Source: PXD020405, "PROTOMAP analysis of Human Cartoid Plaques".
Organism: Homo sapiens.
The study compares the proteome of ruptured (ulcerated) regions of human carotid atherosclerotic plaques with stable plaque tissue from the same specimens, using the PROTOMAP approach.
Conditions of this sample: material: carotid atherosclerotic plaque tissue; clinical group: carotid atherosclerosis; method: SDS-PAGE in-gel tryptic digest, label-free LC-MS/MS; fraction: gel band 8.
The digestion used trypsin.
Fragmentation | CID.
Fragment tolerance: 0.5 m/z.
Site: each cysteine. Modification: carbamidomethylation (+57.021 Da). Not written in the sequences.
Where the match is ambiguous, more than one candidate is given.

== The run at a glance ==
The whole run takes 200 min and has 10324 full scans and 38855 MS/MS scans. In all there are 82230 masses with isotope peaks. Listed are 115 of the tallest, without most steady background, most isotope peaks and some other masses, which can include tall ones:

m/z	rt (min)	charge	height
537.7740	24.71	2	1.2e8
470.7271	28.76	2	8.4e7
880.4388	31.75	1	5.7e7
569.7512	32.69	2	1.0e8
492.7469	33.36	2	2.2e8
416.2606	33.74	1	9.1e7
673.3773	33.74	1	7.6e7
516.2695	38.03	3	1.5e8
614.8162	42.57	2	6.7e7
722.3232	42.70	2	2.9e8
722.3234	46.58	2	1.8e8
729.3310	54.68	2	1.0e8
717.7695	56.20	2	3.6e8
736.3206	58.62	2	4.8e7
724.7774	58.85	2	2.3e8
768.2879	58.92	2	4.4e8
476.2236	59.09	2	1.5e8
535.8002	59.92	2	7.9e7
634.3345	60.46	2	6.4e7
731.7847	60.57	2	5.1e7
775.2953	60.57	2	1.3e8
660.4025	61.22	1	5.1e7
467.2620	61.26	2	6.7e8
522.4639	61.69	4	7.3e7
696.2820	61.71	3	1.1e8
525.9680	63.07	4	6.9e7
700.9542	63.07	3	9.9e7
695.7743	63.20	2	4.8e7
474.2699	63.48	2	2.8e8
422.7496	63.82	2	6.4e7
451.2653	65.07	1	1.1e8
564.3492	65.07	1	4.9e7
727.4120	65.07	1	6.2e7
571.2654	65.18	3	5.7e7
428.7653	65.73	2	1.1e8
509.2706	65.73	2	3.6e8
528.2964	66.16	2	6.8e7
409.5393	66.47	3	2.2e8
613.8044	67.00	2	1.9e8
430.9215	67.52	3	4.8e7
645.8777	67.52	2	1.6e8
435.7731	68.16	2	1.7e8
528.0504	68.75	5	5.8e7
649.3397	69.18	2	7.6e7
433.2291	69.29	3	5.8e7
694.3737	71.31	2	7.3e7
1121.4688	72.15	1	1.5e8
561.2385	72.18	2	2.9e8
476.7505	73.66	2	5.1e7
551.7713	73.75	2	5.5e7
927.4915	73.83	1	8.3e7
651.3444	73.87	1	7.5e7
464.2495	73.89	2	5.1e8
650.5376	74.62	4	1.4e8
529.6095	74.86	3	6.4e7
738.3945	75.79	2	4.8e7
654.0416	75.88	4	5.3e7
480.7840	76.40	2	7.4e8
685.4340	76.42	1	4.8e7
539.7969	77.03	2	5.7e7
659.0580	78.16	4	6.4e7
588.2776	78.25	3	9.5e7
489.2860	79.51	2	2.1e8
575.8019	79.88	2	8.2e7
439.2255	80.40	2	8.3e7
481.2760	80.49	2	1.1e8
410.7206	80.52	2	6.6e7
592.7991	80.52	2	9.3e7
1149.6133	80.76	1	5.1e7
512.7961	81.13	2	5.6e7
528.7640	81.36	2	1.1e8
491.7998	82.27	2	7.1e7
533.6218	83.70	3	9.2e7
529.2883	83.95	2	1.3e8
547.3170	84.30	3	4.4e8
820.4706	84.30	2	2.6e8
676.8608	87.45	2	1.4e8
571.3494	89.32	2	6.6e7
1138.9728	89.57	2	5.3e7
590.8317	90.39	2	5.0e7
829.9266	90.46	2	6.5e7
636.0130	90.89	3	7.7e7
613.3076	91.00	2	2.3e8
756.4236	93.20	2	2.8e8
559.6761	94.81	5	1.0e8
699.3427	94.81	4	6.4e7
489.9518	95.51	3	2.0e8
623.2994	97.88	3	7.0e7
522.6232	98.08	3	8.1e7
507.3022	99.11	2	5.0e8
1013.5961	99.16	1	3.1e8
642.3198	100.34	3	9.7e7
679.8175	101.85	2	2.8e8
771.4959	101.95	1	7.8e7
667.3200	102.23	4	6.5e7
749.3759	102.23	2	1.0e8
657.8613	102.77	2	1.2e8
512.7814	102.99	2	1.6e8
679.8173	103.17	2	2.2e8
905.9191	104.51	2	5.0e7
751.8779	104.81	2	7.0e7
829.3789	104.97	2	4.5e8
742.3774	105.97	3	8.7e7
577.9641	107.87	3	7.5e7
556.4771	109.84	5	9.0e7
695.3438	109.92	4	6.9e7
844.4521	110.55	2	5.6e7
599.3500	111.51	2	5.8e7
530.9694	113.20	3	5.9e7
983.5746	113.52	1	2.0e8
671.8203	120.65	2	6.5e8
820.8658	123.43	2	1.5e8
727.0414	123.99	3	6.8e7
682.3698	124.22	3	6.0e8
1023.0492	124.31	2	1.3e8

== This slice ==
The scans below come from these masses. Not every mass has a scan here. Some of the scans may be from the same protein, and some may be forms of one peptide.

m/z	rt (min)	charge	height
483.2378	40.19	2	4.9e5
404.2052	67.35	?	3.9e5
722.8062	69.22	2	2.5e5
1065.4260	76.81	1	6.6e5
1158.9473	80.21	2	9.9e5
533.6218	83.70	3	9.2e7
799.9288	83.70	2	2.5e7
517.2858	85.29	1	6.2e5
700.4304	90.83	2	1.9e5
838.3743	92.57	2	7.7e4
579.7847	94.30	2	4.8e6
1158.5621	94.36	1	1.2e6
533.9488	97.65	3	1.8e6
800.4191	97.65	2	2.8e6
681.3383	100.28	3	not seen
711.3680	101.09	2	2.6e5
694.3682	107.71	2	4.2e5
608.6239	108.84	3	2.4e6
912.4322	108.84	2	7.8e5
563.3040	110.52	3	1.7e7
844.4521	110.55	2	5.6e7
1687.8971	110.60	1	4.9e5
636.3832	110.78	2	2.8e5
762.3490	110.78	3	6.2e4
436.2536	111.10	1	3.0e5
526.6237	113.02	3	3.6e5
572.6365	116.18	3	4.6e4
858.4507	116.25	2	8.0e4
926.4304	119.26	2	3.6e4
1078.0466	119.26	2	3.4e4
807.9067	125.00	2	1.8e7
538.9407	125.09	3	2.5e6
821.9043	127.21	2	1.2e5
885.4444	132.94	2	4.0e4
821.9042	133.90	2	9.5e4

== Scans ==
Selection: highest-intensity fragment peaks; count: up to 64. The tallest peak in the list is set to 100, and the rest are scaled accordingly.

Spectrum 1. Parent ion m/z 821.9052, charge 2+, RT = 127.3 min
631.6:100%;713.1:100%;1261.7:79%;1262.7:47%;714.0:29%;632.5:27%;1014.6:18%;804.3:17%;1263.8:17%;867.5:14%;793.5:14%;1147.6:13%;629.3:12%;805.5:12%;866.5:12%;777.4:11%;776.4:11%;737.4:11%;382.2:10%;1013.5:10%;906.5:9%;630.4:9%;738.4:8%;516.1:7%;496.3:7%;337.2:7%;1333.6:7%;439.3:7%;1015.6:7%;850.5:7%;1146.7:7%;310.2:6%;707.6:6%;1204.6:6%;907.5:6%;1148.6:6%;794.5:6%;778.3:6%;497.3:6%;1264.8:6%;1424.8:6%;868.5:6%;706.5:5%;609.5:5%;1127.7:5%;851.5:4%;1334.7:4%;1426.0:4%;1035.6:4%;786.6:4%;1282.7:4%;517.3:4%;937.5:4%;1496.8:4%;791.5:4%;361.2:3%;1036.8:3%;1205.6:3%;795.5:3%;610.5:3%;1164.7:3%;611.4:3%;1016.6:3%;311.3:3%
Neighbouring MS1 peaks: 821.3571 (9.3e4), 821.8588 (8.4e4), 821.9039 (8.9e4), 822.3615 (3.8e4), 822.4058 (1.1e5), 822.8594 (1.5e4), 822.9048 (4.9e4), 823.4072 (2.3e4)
Matches:
* AFYPEEISS(fo)MVLTK (80%)
Source protein: Heat shock 70 kDa protein 1A (HSPA1A, P0DMV8) (or a close relative), if the peptide is right
Peak labels:
361.2 → y3
382.2 → b3
631.6 → y11²⁺
706.5 → y6
713.1 → y12²⁺
737.4 → b6
776.4 → y7-NH3
777.4 → y13-H2O²⁺
786.6 → y13²⁺
793.5 → y7
794.5 → y7 13C
850.5 → b7
851.5 → b7 13C
906.5 → y8
907.5 → y8 13C
937.5 → b8
1035.6 → y9
1036.8 → y9 13C
1146.7 → y10-H2O
1147.6 → y10-NH3
1148.6 → y10-NH3 13C
1164.7 → y10
1261.7 → y11
1262.7 → y11 13C
1282.7 → b11
1424.8 → y12
1426.0 → y12 13C
1496.8 → b13

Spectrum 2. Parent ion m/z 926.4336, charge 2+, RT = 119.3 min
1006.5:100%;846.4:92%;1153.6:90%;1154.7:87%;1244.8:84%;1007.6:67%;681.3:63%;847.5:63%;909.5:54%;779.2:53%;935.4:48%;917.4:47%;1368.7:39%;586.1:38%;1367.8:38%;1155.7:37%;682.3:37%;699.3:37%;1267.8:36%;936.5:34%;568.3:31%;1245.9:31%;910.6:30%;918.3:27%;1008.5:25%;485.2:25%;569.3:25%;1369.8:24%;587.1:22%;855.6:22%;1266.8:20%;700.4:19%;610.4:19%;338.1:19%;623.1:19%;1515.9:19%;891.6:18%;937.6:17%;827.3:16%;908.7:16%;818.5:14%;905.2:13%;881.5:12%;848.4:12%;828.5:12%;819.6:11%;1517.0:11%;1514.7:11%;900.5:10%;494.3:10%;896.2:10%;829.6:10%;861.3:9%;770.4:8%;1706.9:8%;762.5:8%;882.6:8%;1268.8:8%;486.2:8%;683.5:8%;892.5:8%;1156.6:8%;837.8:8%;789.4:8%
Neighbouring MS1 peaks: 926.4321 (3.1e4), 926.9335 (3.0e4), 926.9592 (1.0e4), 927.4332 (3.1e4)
Matches:
* (fo)-DGHFTLFAPTNEAFEK (85%)
Source protein: Periostin (POSTN, Q15063)
Peak labels:
338.1 → b3
485.2 → b4
486.2 → b4 13C
494.3 → y4
568.3 → b5-H2O
681.3 → b6-H2O
682.3 → b6-H2O 13C
699.3 → b6
700.4 → b6 13C
818.5 → a7
828.5 → b7-H2O
846.4 → b7
847.5 → b7 13C
935.4 → y8
936.5 → y8 13C
1006.5 → y9
1007.6 → y9 13C
1153.6 → y10
1266.8 → y11
1367.8 → y12
1368.7 → y12 13C
1514.7 → y13

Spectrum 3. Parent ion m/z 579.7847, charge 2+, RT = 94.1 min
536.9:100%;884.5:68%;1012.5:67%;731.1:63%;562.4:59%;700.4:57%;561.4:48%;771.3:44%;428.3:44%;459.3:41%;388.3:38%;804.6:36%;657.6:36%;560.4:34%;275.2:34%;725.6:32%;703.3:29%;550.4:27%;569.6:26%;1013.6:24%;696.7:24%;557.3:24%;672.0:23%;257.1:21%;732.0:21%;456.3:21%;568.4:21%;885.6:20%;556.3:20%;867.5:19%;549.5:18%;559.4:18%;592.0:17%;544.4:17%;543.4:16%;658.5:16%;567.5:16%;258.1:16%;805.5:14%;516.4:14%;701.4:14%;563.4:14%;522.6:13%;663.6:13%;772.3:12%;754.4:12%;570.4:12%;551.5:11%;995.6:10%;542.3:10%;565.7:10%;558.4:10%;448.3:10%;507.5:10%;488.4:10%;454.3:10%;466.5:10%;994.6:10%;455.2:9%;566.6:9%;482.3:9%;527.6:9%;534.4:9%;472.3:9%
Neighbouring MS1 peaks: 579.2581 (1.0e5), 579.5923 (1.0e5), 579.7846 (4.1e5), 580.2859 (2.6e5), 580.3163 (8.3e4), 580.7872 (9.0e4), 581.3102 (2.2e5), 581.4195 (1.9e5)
Matches:
* LNDLEDALQQ (99%)
Source protein: Keratin, type II cytoskeletal 1 (KRT1, P04264) (or a close relative), a common contaminant
Peak labels:
257.1 → y2-H2O
275.2 → y2
388.3 → y3
428.3 → a4
456.3 → b4
459.3 → y4
556.3 → y5-H2O
557.3 → y5-NH3 or a5
700.4 → b6
701.4 → b6 13C
703.3 → y6
754.4 → b7-NH3
771.3 → b7
772.3 → b7 13C
884.5 → b8
885.6 → b8 13C
994.6 → b9-H2O
1012.5 → b9
1013.6 → b9 13C

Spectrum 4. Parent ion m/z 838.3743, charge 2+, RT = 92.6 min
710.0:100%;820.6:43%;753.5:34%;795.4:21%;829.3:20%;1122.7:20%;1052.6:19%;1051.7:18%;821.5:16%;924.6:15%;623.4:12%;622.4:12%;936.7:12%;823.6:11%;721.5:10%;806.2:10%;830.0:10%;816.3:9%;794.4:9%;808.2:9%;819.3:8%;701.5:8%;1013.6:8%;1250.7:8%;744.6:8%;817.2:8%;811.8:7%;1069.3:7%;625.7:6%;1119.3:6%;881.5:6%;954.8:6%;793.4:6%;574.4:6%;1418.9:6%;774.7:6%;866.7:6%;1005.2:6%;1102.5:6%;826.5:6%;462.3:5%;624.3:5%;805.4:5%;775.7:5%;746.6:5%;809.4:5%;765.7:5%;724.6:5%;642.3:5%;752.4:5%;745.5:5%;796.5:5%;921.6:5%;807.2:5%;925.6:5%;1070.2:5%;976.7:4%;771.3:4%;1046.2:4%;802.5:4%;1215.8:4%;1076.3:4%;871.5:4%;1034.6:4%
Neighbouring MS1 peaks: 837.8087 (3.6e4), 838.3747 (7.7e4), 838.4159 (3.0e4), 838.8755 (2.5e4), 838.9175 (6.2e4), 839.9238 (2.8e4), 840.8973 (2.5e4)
Matches:
* MYTDIQEPM(ox)FSAAR (60%)
Source protein: Ubiquilin-4 (UBQLN4, Q9NRR5), if the peptide is right
Peak labels:
752.4 → b6
795.4 → y7
796.5 → y7 13C
829.3 → precursor-H2O²⁺
881.5 → b7
924.6 → y8
925.6 → y8 13C
1034.6 → y9-H2O
1052.6 → y9

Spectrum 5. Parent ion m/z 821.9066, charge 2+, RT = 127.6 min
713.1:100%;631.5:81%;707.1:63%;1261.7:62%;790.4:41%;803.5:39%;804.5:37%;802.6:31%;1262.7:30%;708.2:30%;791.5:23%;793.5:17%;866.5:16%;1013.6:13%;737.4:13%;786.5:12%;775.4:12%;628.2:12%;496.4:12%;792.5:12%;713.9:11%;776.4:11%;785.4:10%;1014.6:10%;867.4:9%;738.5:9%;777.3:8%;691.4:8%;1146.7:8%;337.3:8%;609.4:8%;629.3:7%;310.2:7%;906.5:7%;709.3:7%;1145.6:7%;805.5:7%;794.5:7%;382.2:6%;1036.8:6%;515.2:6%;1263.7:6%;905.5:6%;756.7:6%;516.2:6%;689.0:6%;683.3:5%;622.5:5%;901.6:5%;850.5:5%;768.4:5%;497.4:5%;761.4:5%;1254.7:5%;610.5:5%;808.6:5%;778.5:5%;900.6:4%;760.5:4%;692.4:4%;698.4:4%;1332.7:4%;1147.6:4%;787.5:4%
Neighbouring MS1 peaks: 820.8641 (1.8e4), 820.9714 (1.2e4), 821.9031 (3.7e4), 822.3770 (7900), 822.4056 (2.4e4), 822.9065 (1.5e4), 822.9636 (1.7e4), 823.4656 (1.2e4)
Matches:
* AFYPEEISSMVLT(fo)K (15%)
* AFYPEEISS(fo)MVLTK (15%)
* AFYPEEIS(fo)SMVLTK (10%)
Localization is not certain.
Source protein: Heat shock 70 kDa protein 1A (HSPA1A, P0DMV8) (or a close relative), if the peptide is right
Peak labels for the leading candidate:
382.2 → b3
631.5 → y11²⁺
713.1 → y12²⁺
737.4 → b6
775.4 → y7-H2O
786.5 → y13²⁺
793.5 → y7
794.5 → y7 13C
850.5 → b7
906.5 → y8
1146.7 → y10-H2O
1254.7 → b11
1261.7 → y11
1262.7 → y11 13C

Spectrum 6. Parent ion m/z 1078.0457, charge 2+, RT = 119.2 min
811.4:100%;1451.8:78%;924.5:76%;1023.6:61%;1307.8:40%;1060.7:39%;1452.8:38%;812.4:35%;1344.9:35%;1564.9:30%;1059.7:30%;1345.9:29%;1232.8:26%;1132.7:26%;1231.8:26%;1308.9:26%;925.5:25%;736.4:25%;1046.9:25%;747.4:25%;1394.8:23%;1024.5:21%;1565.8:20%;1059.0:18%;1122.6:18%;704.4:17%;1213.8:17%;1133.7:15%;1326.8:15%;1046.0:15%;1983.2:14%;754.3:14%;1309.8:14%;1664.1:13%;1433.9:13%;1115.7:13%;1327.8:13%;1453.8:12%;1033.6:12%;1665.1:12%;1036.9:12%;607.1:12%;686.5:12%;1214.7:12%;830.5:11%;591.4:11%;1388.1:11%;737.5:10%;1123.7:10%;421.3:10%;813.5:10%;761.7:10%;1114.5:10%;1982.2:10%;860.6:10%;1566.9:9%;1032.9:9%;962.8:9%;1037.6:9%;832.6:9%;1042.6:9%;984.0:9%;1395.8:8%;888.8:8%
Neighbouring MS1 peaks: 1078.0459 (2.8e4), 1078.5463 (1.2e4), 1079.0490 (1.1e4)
Matches:
* TYNIVLGSGQVVLGM(ox)DM(ox)GLR (99%)
Source protein: Peptidyl-prolyl cis-trans isomerase FKBP9 (FKBP9, O95302)
Peak labels:
591.4 → b5
686.5 → b6-H2O
704.4 → b6
736.4 → y6-H2O
737.5 → y6-H2O 13C
754.3 → y6
811.4 → y7
812.4 → y7 13C
830.5 → b8-H2O
832.6 → y16²⁺
924.5 → y8
925.5 → y8 13C
1023.6 → y9
1024.5 → y9 13C
1033.6 → b10
1115.7 → b11-NH3
1122.6 → y10
1123.7 → y10 13C
1132.7 → b11
1133.7 → b11 13C
1213.8 → b12-H2O
1231.8 → b12
1307.8 → y12
1308.9 → y12 13C
1326.8 → b13-H2O
1344.9 → b13
1345.9 → b13 13C
1394.8 → y13
1395.8 → y13 13C
1451.8 → y14
1452.8 → y14 13C
1564.9 → y15
1565.8 → y15 13C

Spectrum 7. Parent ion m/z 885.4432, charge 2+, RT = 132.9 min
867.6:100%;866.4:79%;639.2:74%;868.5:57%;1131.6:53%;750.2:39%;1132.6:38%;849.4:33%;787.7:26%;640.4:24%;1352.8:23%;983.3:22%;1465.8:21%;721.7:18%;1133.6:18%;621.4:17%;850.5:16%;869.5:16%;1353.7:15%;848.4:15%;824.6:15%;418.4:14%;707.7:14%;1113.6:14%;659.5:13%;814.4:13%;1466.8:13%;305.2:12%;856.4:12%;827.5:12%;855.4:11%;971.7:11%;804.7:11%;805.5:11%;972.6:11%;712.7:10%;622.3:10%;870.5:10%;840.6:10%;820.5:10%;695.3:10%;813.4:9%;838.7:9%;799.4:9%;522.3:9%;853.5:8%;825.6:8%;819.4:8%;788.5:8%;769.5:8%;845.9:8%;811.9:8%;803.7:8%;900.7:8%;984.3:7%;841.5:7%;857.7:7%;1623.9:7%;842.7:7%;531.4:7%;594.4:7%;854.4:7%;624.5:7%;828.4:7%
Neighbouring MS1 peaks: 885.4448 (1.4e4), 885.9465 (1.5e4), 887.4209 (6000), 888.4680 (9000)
Matches:
* (fo)-DQGPNVCALQQILGTK (85%)
Source protein: Periostin (POSTN, Q15063)
Peak labels:
305.2 → y3
418.4 → y4
522.3 → b5-H2O
531.4 → y5
621.4 → b6-H2O
639.2 → b6
640.4 → b6 13C
659.5 → y6
712.7 → y13-H2O²⁺
721.7 → y13²⁺
750.2 → y14²⁺
769.5 → y7-H2O
787.7 → y7
788.5 → y7 13C
799.4 → b7
814.4 → y15²⁺
853.5 → b8-NH3
900.7 → y8
971.7 → y9
983.3 → b9
984.3 → b9 13C
1113.6 → y10-H2O
1131.6 → y10
1132.6 → y10 13C
1352.8 → b12
1353.7 → b12 13C
1465.8 → b13
1466.8 → b13 13C
1623.9 → b15

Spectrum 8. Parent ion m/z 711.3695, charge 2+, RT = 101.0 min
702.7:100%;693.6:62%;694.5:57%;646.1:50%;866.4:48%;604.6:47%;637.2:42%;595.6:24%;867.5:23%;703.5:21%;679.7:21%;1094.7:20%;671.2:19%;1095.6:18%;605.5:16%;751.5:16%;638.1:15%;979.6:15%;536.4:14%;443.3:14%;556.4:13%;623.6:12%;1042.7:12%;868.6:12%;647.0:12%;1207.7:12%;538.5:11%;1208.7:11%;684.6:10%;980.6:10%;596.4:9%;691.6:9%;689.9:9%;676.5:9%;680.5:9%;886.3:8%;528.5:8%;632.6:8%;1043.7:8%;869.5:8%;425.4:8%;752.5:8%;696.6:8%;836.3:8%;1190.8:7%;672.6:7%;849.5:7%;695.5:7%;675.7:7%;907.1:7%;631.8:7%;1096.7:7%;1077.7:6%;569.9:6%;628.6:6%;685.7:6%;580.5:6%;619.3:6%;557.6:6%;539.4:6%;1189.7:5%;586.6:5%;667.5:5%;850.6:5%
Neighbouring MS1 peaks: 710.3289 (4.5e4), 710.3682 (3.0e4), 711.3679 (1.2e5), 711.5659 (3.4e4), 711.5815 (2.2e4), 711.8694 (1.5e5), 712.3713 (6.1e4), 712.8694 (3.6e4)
Matches:
* TLLDIDNTRM(ox)TL (99%)
Source protein: Keratin, type I cytoskeletal 9 (KRT9, P35527) (or a close relative), a common contaminant
Peak labels:
425.4 → b4-H2O
443.3 → b4
528.5 → a5
536.4 → y4
538.5 → b5-H2O
556.4 → b5
557.6 → b5 13C
595.6 → b10²⁺ or y10-H2O²⁺
604.6 → y10²⁺
646.1 → b11²⁺
702.7 → precursor-H2O²⁺
751.5 → y6
752.5 → y6 13C
849.5 → y7-NH3
866.4 → y7
867.5 → y7 13C
979.6 → y8
980.6 → y8 13C
1042.7 → b9
1043.7 → b9 13C
1077.7 → y9-NH3
1094.7 → y9
1207.7 → y10
1208.7 → y10 13C

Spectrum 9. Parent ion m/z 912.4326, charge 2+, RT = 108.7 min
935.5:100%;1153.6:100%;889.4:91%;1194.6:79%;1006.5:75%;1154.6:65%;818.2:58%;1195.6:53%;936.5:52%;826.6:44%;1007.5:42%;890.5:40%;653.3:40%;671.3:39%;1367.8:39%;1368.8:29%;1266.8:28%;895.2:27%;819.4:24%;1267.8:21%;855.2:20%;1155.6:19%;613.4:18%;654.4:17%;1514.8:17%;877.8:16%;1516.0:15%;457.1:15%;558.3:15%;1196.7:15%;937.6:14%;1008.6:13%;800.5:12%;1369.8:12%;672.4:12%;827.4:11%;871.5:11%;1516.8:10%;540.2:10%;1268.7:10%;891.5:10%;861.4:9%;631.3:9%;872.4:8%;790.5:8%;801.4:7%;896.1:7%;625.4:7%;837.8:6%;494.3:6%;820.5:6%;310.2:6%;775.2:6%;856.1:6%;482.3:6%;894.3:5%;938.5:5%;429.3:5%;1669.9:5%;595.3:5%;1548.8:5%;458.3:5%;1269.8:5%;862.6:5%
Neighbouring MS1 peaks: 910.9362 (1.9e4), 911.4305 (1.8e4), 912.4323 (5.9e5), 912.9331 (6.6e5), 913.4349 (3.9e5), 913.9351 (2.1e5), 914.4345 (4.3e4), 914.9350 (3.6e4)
Against scan 2, this peptide measures about 28.00 Da lighter. Recurring here: that scan's y4, y8, y9, y10, y11, y12 and y13. Shifted by that mass: scan 2's b3 to 310.2, b4 to 457.1, b6 to 671.3.
Matches:
* DGHFTLFAPTNEAFEK (99%)
Source protein: Periostin (POSTN, Q15063)
Peak labels:
310.2 → b3
429.3 → a4
457.1 → b4
494.3 → y4
540.2 → b5-H2O
558.3 → b5
653.3 → b6-H2O
654.4 → b6-H2O 13C
671.3 → b6
672.4 → b6 13C
790.5 → a7
800.5 → b7-H2O
826.6 → y14²⁺
855.2 → y15²⁺
861.4 → a8
871.5 → b8-H2O
889.4 → b8
890.5 → b8 13C
935.5 → y8
936.5 → y8 13C
1006.5 → y9
1007.5 → y9 13C
1153.6 → y10
1154.6 → y10 13C
1266.8 → y11
1267.8 → y11 13C
1367.8 → y12
1368.8 → y12 13C
1514.8 → y13
1516.0 → y13 13C
1548.8 → b14

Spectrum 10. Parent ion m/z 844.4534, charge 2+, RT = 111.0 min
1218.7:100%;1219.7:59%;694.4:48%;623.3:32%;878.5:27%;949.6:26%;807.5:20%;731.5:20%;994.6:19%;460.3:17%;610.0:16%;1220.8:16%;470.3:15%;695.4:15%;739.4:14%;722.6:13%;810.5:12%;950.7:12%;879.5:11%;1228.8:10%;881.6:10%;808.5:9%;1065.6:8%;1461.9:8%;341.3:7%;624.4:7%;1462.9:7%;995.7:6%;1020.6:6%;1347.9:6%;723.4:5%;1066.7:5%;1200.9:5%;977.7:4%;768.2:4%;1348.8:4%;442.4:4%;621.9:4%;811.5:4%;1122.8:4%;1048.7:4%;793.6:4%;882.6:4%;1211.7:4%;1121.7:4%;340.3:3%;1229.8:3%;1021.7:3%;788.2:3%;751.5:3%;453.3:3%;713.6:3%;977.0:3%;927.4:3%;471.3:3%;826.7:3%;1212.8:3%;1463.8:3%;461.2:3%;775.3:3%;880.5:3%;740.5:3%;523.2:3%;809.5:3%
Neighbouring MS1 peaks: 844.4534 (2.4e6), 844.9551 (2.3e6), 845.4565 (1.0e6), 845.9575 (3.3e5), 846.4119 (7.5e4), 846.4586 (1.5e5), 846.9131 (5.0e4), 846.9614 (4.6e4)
Matches:
* IINEPTAAAIAYGLDR (99%)
Source protein: Heat shock 70 kDa protein 1A (HSPA1A, P0DMV8) (or a close relative)
Peak labels:
341.3 → b3
453.3 → b4-NH3
460.3 → y4
461.2 → y4 13C
470.3 → b4
471.3 → b4 13C
610.0 → y12²⁺
623.3 → y5
624.4 → y5 13C
694.4 → y6
695.4 → y6 13C
722.6 → y14-H2O²⁺ or b7-NH3
731.5 → y14²⁺
739.4 → b7
740.5 → b7 13C
788.2 → y15²⁺
793.6 → b8-NH3
807.5 → y7
808.5 → y7 13C
810.5 → b8
811.5 → b8 13C
878.5 → y8
879.5 → y8 13C
881.6 → b9
882.6 → b9 13C
949.6 → y9
950.7 → y9 13C
977.7 → b10-NH3
994.6 → b10
995.7 → b10 13C
1020.6 → y10
1021.7 → y10 13C
1048.7 → b11-NH3
1065.6 → b11
1066.7 → b11 13C
1121.7 → y11
1211.7 → b12-NH3
1212.8 → b12-NH3 13C
1218.7 → y12
1219.7 → y12 13C
1228.8 → b12
1229.8 → b12 13C
1461.9 → y14
1462.9 → y14 13C

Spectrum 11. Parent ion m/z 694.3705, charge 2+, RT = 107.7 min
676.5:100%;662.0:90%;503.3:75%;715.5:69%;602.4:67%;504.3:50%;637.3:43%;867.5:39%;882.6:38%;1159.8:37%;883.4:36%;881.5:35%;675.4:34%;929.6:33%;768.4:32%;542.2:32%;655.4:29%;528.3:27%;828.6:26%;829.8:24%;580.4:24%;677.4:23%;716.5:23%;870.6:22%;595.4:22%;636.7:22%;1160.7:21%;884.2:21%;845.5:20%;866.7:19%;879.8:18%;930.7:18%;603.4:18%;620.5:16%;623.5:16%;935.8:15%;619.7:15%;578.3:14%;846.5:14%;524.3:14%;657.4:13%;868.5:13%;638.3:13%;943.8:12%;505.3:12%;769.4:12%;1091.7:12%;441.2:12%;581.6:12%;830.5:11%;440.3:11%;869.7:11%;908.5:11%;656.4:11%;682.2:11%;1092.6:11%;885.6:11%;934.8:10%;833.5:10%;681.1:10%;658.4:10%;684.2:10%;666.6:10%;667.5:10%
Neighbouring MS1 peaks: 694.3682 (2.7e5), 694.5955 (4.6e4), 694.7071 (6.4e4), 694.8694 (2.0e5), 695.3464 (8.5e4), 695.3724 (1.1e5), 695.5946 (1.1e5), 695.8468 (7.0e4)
Matches:
* EVN(deam)DTLLVNELK (95%)
Source protein: Periostin (POSTN, Q15063)
Peak labels:
441.2 → b4-H2O
503.3 → y4
542.2 → b5-H2O
580.4 → y10²⁺
602.4 → y5
603.4 → y5 13C
655.4 → b6-H2O
656.4 → b6-H2O 13C
715.5 → y6
716.5 → y6 13C
768.4 → b7-H2O
828.6 → y7
885.6 → b8
929.6 → y8
930.7 → y8 13C
1159.8 → y10
1160.7 → y10 13C

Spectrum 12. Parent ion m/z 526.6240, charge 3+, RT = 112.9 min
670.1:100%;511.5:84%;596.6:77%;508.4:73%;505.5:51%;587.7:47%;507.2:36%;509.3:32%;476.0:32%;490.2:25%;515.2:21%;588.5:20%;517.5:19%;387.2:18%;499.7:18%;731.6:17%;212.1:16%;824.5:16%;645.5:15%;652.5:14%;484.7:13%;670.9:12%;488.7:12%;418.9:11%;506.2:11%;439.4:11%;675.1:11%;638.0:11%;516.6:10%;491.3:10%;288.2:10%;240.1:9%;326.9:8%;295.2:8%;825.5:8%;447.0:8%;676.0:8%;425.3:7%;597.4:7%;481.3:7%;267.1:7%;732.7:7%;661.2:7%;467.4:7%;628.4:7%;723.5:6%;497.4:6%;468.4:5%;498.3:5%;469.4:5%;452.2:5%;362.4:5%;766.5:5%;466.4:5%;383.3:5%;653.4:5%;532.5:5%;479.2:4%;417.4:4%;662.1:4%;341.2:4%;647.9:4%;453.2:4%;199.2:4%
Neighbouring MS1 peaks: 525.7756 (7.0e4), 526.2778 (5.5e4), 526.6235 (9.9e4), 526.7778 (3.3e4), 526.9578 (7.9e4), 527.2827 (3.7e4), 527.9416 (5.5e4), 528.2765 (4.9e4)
Matches:
* (fo)-NLMQLNLAHNILR (70%)
Source protein: Prolargin (PRELP, P51888), if the peptide is right
Peak labels:
288.2 → y2
326.9 → y5²⁺
362.4 → y6²⁺
383.3 → y3-H2O
387.2 → b3
418.9 → y7²⁺
476.0 → y8²⁺
515.2 → b4 or y4
596.6 → y10²⁺
628.4 → b5
652.5 → y5
653.4 → y5 13C
723.5 → y6

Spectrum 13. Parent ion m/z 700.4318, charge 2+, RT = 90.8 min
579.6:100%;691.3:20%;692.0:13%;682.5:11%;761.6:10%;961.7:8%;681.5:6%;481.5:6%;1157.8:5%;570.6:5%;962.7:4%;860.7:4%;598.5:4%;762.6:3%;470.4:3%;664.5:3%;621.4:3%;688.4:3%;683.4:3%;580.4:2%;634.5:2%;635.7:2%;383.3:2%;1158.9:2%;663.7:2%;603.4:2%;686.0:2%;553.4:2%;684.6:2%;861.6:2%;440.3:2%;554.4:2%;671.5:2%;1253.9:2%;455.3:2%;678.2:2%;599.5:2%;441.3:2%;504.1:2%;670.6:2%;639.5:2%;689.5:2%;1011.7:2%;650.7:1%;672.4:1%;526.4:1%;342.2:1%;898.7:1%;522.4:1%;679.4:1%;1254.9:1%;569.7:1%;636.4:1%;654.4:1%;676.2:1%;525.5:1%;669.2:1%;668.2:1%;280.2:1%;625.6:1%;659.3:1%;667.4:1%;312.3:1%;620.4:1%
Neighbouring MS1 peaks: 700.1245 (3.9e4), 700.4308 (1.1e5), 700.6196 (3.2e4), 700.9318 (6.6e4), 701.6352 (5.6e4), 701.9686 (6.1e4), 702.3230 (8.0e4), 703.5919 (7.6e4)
Matches:
* EIPVTVYKPIIK (99%)
Source protein: a variant or close relative of Periostin (POSTN, Q15063)
Peak labels:
470.4 → y4
481.5 → y8²⁺
579.6 → y10²⁺
598.5 → y5
599.5 → y5 13C
621.4 → b6-H2O
691.3 → precursor-H2O²⁺
761.6 → y6
762.6 → y6 13C
860.7 → y7
861.6 → y7 13C
961.7 → y8
962.7 → y8 13C
1157.8 → y10
1158.9 → y10 13C

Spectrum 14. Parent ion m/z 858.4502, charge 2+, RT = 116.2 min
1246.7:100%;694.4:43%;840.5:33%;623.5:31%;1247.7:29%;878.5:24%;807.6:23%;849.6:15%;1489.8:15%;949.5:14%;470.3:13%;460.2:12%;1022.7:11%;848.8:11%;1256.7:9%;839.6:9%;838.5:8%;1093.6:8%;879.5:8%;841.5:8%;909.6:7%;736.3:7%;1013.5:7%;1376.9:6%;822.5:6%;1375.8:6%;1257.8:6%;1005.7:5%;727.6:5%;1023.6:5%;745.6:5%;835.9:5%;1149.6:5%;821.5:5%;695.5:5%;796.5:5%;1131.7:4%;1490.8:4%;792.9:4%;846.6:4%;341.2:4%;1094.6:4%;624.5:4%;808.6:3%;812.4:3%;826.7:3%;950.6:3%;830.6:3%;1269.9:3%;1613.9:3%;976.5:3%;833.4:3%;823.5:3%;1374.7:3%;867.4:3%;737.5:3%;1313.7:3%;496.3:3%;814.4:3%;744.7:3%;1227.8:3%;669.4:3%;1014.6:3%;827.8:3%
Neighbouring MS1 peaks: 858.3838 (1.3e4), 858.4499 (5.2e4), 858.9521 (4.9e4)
Compared with scan 10, this peptide measures about 27.99 Da heavier. The peaks in common include scan 10's b3, b4, y4, y5, y6, y7, y8 and y9. Shifted by that mass: scan 10's b8 to 838.5, b9 to 909.6, b10 to 1022.7, b11 to 1093.6, b12 to 1256.7.
Matches:
* IINEPT(fo)AAAIAYGLDR (90%)
Source protein: Heat shock 70 kDa protein 1A (HSPA1A, P0DMV8) (or a close relative)
Peak labels:
341.2 → b3
460.2 → y4
470.3 → b4
623.5 → y5
624.5 → y5 13C
694.4 → y6
695.5 → y6 13C
745.6 → y14²⁺
807.6 → y7
808.6 → y7 13C
821.5 → b8-NH3
838.5 → b8
849.6 → precursor-H2O²⁺
878.5 → y8
879.5 → y8 13C
909.6 → b9
949.5 → y9
950.6 → y9 13C
1022.7 → b10
1023.6 → b10 13C
1093.6 → b11
1094.6 → b11 13C
1131.7 → y11-H2O
1149.6 → y11
1246.7 → y12
1247.7 → y12 13C
1256.7 → b12
1257.8 → b12 13C
1313.7 → b13
1375.8 → y13
1376.9 → y13 13C
1489.8 → y14
1490.8 → y14 13C

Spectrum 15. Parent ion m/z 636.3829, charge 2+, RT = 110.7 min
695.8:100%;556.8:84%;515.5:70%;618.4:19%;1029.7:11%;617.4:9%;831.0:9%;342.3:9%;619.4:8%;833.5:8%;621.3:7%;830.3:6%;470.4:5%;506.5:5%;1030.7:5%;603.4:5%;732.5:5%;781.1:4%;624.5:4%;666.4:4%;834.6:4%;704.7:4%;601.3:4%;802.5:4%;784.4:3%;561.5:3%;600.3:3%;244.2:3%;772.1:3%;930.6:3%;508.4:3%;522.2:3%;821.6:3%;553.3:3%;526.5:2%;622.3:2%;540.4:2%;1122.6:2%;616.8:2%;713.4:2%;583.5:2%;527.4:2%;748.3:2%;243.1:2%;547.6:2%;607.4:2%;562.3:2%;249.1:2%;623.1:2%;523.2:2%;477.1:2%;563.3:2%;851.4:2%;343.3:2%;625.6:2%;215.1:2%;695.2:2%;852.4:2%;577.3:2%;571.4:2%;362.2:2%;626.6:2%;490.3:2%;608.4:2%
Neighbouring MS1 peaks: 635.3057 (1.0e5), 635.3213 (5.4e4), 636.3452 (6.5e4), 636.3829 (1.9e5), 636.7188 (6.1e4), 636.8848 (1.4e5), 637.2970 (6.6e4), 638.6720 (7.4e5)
Relative to scan 13, this peptide measures about 128.10 Da lighter. Moved by the same mass: scan 13's y4 to 342.3 (y3 here), y5 to 470.4 (y4 here), y7 to 732.5 (y6 here), y8 to 833.5 (y7 here), y10 to 1029.7 (y9 here).
Matches:
* EIPVTVYKPII (99%)
Source protein: a variant or close relative of Periostin (POSTN, Q15063)
Peak labels:
243.1 → b2
342.3 → y3
470.4 → y4
515.5 → y9²⁺
522.2 → b5-H2O
540.4 → b5
732.5 → y6
784.4 → b7-H2O
802.5 → b7
833.5 → y7
834.6 → y7 13C
930.6 → b8
1029.7 → y9
1030.7 → y9 13C
1122.6 → b10-H2O

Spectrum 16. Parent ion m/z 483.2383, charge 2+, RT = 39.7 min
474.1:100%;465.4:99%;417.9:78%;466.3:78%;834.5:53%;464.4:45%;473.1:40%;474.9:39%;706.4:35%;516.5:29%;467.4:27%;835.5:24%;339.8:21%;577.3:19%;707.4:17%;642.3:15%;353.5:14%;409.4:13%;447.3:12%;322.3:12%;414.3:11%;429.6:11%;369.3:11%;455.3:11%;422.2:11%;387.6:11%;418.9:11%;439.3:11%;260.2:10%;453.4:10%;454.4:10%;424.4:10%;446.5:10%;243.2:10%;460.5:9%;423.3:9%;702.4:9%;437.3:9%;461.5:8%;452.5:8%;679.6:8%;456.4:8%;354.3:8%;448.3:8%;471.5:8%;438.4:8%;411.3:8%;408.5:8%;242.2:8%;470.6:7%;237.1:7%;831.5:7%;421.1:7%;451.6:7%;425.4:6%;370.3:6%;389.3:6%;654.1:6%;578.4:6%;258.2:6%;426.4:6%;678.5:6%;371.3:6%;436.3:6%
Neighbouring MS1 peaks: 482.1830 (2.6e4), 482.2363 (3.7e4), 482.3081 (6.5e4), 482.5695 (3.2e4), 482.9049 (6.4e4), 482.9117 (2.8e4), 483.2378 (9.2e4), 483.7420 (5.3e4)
Matches: unidentified

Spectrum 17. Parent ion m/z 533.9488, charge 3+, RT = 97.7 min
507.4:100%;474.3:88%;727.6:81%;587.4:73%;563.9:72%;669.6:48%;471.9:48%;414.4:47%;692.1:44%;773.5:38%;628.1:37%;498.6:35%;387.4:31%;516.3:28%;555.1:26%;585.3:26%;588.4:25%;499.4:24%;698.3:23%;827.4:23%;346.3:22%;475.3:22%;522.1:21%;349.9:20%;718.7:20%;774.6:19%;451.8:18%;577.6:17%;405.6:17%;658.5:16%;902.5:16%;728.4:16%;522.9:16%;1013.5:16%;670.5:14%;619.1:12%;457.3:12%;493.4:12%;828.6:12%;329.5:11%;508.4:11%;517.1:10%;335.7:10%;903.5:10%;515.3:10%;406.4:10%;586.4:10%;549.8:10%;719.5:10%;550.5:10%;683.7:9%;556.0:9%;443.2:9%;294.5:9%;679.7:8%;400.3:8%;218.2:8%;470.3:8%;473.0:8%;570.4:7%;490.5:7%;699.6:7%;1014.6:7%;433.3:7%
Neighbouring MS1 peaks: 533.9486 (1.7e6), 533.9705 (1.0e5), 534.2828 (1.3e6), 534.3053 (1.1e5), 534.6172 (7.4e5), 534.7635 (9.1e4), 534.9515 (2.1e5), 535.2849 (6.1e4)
Matches:
* NKLNDLEDALQQAK (99%)
Source protein: Keratin, type II cytoskeletal 1 (KRT1, P04264) (or a close relative), a common contaminant
Peak labels:
218.2 → y2
346.3 → y3
349.9 → b6²⁺
387.4 → y7²⁺
414.4 → b7²⁺
451.8 → y8²⁺
470.3 → b4
471.9 → b8²⁺
474.3 → y4
475.3 → y4 13C
507.4 → b9²⁺
563.9 → b10²⁺
570.4 → y5-NH3
585.3 → b5
586.4 → b5 13C
587.4 → y5
588.4 → y5 13C
628.1 → b11²⁺
658.5 → y6
679.7 → y12²⁺
692.1 → b12²⁺
698.3 → b6
727.6 → b13²⁺
773.5 → y7
774.6 → y7 13C
827.4 → b7
828.6 → b7 13C
902.5 → y8
903.5 → y8 13C
1013.5 → b9
1014.6 → b9 13C

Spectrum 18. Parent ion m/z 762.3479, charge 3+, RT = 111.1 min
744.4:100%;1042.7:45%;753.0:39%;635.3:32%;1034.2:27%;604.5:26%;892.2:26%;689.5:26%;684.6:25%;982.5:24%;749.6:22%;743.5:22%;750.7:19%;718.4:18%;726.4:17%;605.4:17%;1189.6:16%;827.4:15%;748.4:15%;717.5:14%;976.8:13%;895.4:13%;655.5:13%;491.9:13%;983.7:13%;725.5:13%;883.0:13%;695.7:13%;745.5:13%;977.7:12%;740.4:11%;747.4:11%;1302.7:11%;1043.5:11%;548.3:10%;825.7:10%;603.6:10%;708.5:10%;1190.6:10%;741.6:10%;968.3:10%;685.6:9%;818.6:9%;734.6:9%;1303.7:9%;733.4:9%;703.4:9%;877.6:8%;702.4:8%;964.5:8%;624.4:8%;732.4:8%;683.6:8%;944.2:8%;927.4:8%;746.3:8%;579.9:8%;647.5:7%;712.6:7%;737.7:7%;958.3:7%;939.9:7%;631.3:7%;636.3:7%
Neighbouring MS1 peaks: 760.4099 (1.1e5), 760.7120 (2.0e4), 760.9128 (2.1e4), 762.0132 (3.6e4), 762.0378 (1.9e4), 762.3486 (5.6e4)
Matches:
* SIMGLEGEDEGAISM(ox)LSDNTAK as its M+1 isotope (99%)
Source protein: Sec1 family domain-containing protein 1 (SCFD1, Q8WVM8)
Peak labels:
491.9 → y9²⁺
548.3 → y5
631.3 → b6
635.3 → y6
636.3 → y6 13C
734.6 → y14²⁺
748.4 → y7
827.4 → y16²⁺
892.2 → y17²⁺
895.4 → y8
964.5 → y9-H2O
982.5 → y9
1042.7 → y20²⁺
1189.6 → b12
1190.6 → b12 13C

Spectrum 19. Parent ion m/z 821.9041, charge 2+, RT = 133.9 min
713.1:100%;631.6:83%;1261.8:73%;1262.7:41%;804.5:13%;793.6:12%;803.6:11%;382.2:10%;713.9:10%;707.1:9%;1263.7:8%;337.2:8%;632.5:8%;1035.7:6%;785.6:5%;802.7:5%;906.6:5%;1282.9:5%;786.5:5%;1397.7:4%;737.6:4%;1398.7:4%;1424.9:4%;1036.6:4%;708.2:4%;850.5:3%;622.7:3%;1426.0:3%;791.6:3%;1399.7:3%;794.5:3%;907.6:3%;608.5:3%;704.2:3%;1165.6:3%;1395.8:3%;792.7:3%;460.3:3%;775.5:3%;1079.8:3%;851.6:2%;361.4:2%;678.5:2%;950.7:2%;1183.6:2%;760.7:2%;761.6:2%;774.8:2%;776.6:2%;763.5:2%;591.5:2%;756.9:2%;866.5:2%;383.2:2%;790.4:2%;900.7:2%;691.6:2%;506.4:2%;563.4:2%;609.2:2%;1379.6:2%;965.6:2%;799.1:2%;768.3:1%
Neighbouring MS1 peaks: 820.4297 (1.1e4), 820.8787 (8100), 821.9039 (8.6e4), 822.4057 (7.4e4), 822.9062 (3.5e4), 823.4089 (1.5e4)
Matches:
* AFYPEEIS(fo)SMVLTK (85%)
Source protein: Heat shock 70 kDa protein 1A (HSPA1A, P0DMV8) (or a close relative)
Peak labels:
361.4 → y3
382.2 → b3
383.2 → b3 13C
460.3 → y4
591.5 → y5
608.5 → b5
631.6 → y11²⁺
678.5 → y6
713.1 → y12²⁺
737.6 → b6
775.5 → y7-H2O
793.6 → y7
794.5 → y7 13C
850.5 → b7
906.6 → y8
907.6 → y8 13C
965.6 → b8
1035.7 → y9
1036.6 → y9 13C
1165.6 → b10-H2O
1183.6 → b10
1261.8 → y11
1262.7 → y11 13C
1282.9 → b11
1395.8 → b12
1424.9 → y12
1426.0 → y12 13C

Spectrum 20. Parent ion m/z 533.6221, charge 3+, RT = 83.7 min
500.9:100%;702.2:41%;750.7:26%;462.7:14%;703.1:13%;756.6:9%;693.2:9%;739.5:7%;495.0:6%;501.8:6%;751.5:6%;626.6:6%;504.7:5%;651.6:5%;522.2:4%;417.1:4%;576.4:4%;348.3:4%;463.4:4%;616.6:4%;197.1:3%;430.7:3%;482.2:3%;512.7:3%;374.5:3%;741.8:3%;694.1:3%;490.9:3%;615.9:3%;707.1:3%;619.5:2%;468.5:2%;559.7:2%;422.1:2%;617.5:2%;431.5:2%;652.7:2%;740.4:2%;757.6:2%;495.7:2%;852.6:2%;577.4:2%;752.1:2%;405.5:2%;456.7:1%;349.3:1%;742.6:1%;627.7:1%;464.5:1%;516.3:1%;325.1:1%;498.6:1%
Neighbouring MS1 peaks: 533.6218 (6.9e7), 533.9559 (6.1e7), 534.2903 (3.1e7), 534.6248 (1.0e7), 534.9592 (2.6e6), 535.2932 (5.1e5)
Matches:
* VPTAIHQLYLDSNK (99%)
Source protein: Prolargin (PRELP, P51888)
Peak labels:
197.1 → b2
348.3 → y3
374.5 → b7²⁺
462.7 → y12-H2O³⁺ or y12-NH3³⁺
490.9 → y8²⁺
500.9 → y13³⁺
576.4 → y5
577.4 → y5 13C
615.9 → y10²⁺
619.5 → b6
626.6 → b11²⁺
651.6 → y11²⁺
693.2 → y12-H2O²⁺
702.2 → y12²⁺
739.5 → y6
740.4 → y6 13C
750.7 → y13²⁺
852.6 → y7

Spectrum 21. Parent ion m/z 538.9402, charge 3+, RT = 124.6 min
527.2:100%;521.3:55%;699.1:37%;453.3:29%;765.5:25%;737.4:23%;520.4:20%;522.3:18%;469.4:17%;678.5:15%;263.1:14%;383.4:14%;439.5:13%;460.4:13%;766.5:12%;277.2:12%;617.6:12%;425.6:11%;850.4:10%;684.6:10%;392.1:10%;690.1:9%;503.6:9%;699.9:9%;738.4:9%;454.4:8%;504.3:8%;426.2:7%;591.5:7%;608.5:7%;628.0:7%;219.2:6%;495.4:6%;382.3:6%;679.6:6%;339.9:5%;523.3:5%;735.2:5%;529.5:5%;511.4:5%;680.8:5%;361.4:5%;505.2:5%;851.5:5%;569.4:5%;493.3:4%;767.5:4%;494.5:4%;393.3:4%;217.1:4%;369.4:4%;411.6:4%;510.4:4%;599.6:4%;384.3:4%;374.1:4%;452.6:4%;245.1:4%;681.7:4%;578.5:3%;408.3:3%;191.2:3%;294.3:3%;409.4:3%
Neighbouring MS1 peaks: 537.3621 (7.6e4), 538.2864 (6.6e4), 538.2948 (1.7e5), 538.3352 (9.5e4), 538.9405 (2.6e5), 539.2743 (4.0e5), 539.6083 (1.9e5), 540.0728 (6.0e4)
Against scan 19, the neutral mass is about 27.99 Da lighter. Recurring here: that scan's b3, b6, b7, y3, y4, y5 and y6. Shifted by that mass, divided by the ion's charge: that scan's y7 to 765.5, y11²⁺ to 617.6, y12²⁺ to 699.1.
Matches:
* AFYPEEISSMVLTK (99%)
Source protein: Heat shock 70 kDa protein 1A (HSPA1A, P0DMV8) (or a close relative)
Peak labels:
191.2 → a2
219.2 → b2
361.4 → y3
382.3 → b3
383.4 → y7²⁺
425.6 → b7²⁺
460.4 → y4
469.4 → b8²⁺
591.5 → y5
617.6 → y11²⁺
678.5 → y6
679.6 → y6 13C
684.6 → b12²⁺
690.1 → y12-H2O²⁺
699.1 → y12²⁺
737.4 → b6
738.4 → b6 13C
765.5 → y7
766.5 → y7 13C
850.4 → b7
851.5 → b7 13C

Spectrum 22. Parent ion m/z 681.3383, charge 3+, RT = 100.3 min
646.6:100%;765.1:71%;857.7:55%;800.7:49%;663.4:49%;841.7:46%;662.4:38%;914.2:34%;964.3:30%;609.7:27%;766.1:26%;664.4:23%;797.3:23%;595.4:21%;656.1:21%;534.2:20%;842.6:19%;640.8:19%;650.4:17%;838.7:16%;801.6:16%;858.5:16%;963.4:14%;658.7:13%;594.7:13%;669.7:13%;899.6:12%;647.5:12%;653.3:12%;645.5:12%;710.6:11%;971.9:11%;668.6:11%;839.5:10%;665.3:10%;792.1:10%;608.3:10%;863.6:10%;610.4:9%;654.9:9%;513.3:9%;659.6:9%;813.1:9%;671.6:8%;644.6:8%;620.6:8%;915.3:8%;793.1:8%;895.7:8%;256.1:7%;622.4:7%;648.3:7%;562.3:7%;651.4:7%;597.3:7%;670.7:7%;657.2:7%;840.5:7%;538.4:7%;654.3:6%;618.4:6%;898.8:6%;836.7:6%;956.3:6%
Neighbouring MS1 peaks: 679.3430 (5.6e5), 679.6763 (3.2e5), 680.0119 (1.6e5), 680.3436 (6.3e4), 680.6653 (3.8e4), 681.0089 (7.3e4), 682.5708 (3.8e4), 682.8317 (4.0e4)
Matches: unassigned

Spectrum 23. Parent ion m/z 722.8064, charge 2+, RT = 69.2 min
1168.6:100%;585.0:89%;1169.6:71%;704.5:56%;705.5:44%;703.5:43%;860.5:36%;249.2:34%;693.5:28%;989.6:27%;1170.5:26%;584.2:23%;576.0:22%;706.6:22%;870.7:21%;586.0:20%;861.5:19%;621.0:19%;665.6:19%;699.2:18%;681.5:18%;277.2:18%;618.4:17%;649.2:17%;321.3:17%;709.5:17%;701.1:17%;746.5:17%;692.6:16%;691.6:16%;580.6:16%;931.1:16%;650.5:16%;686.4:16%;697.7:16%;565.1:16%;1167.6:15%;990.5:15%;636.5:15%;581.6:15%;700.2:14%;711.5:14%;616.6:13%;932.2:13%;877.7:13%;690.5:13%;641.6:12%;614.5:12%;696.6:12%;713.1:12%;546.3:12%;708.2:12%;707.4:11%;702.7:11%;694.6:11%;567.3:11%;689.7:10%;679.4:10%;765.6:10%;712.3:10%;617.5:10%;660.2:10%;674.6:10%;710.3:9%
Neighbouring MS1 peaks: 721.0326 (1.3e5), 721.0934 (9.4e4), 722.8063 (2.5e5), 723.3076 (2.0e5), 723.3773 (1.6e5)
Matches: no reliable match

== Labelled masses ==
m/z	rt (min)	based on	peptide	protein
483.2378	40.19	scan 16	unassigned	-
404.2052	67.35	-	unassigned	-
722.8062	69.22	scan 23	unassigned	-
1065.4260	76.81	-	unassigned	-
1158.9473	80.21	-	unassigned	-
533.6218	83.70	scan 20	VPTAIHQLYLDSNK	PRELP
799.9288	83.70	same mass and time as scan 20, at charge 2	VPTAIHQLYLDSNK	PRELP
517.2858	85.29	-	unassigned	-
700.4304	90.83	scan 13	EIPVTVYKPIIK	a variant or close relative of POSTN
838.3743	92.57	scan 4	MYTDIQEPM(ox)FSAAR (uncertain)	UBQLN4, if the peptide is right
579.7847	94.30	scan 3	LNDLEDALQQ	KRT1 (or a close relative), a contaminant
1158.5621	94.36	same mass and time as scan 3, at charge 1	LNDLEDALQQ	KRT1 (or a close relative), a contaminant
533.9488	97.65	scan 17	NKLNDLEDALQQAK	KRT1 (or a close relative), a contaminant
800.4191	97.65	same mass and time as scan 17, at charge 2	NKLNDLEDALQQAK	KRT1 (or a close relative), a contaminant
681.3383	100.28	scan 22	unassigned	-
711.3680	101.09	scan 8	TLLDIDNTRM(ox)TL	KRT9 (or a close relative), a contaminant
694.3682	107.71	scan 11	EVN(deam)DTLLVNELK	POSTN
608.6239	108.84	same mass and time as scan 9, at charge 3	DGHFTLFAPTNEAFEK	POSTN
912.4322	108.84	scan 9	DGHFTLFAPTNEAFEK	POSTN
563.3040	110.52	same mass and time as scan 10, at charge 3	IINEPTAAAIAYGLDR	HSPA1A (or a close relative)
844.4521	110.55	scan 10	IINEPTAAAIAYGLDR	HSPA1A (or a close relative)
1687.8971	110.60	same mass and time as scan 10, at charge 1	IINEPTAAAIAYGLDR	HSPA1A (or a close relative)
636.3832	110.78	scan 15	EIPVTVYKPII	a variant or close relative of POSTN
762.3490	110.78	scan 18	SIMGLEGEDEGAISM(ox)LSDNTAK as its M+1 isotope	SCFD1
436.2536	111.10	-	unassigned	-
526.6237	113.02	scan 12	(fo)-NLMQLNLAHNILR (uncertain)	PRELP, if the peptide is right
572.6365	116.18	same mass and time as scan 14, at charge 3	IINEPT(fo)AAAIAYGLDR	HSPA1A (or a close relative)
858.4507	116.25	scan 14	IINEPT(fo)AAAIAYGLDR	HSPA1A (or a close relative)
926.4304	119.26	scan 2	(fo)-DGHFTLFAPTNEAFEK	POSTN
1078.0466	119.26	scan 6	TYNIVLGSGQVVLGM(ox)DM(ox)GLR	FKBP9
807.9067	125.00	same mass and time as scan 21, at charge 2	AFYPEEISSMVLTK	HSPA1A (or a close relative)
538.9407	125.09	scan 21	AFYPEEISSMVLTK	HSPA1A (or a close relative)
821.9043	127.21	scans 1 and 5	AFYPEEISS(fo)MVLTK (uncertain)	HSPA1A (or a close relative), if the peptide is right
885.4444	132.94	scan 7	(fo)-DQGPNVCALQQILGTK	POSTN
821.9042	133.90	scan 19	AFYPEEIS(fo)SMVLTK	HSPA1A (or a close relative)

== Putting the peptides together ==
- Scans 2, 7, 9, 11, 13 and 15: 5 peptides of Periostin (POSTN, Q15063) or of its close relatives.
- Scans 3 and 17: 2 peptides of Keratin, type II cytoskeletal 1 (KRT1, P04264), a common contaminant. These scans cover residues 442-455 of its 644 residues.
- Scans 10, 14, 19 and 21: 2 peptides of Heat shock 70 kDa protein 1A (HSPA1A, P0DMV8). These scans cover residues 113-126 and 172-187 of its 641 residues. Each could also come from a close relative. Scans 1 and 5 may belong here too.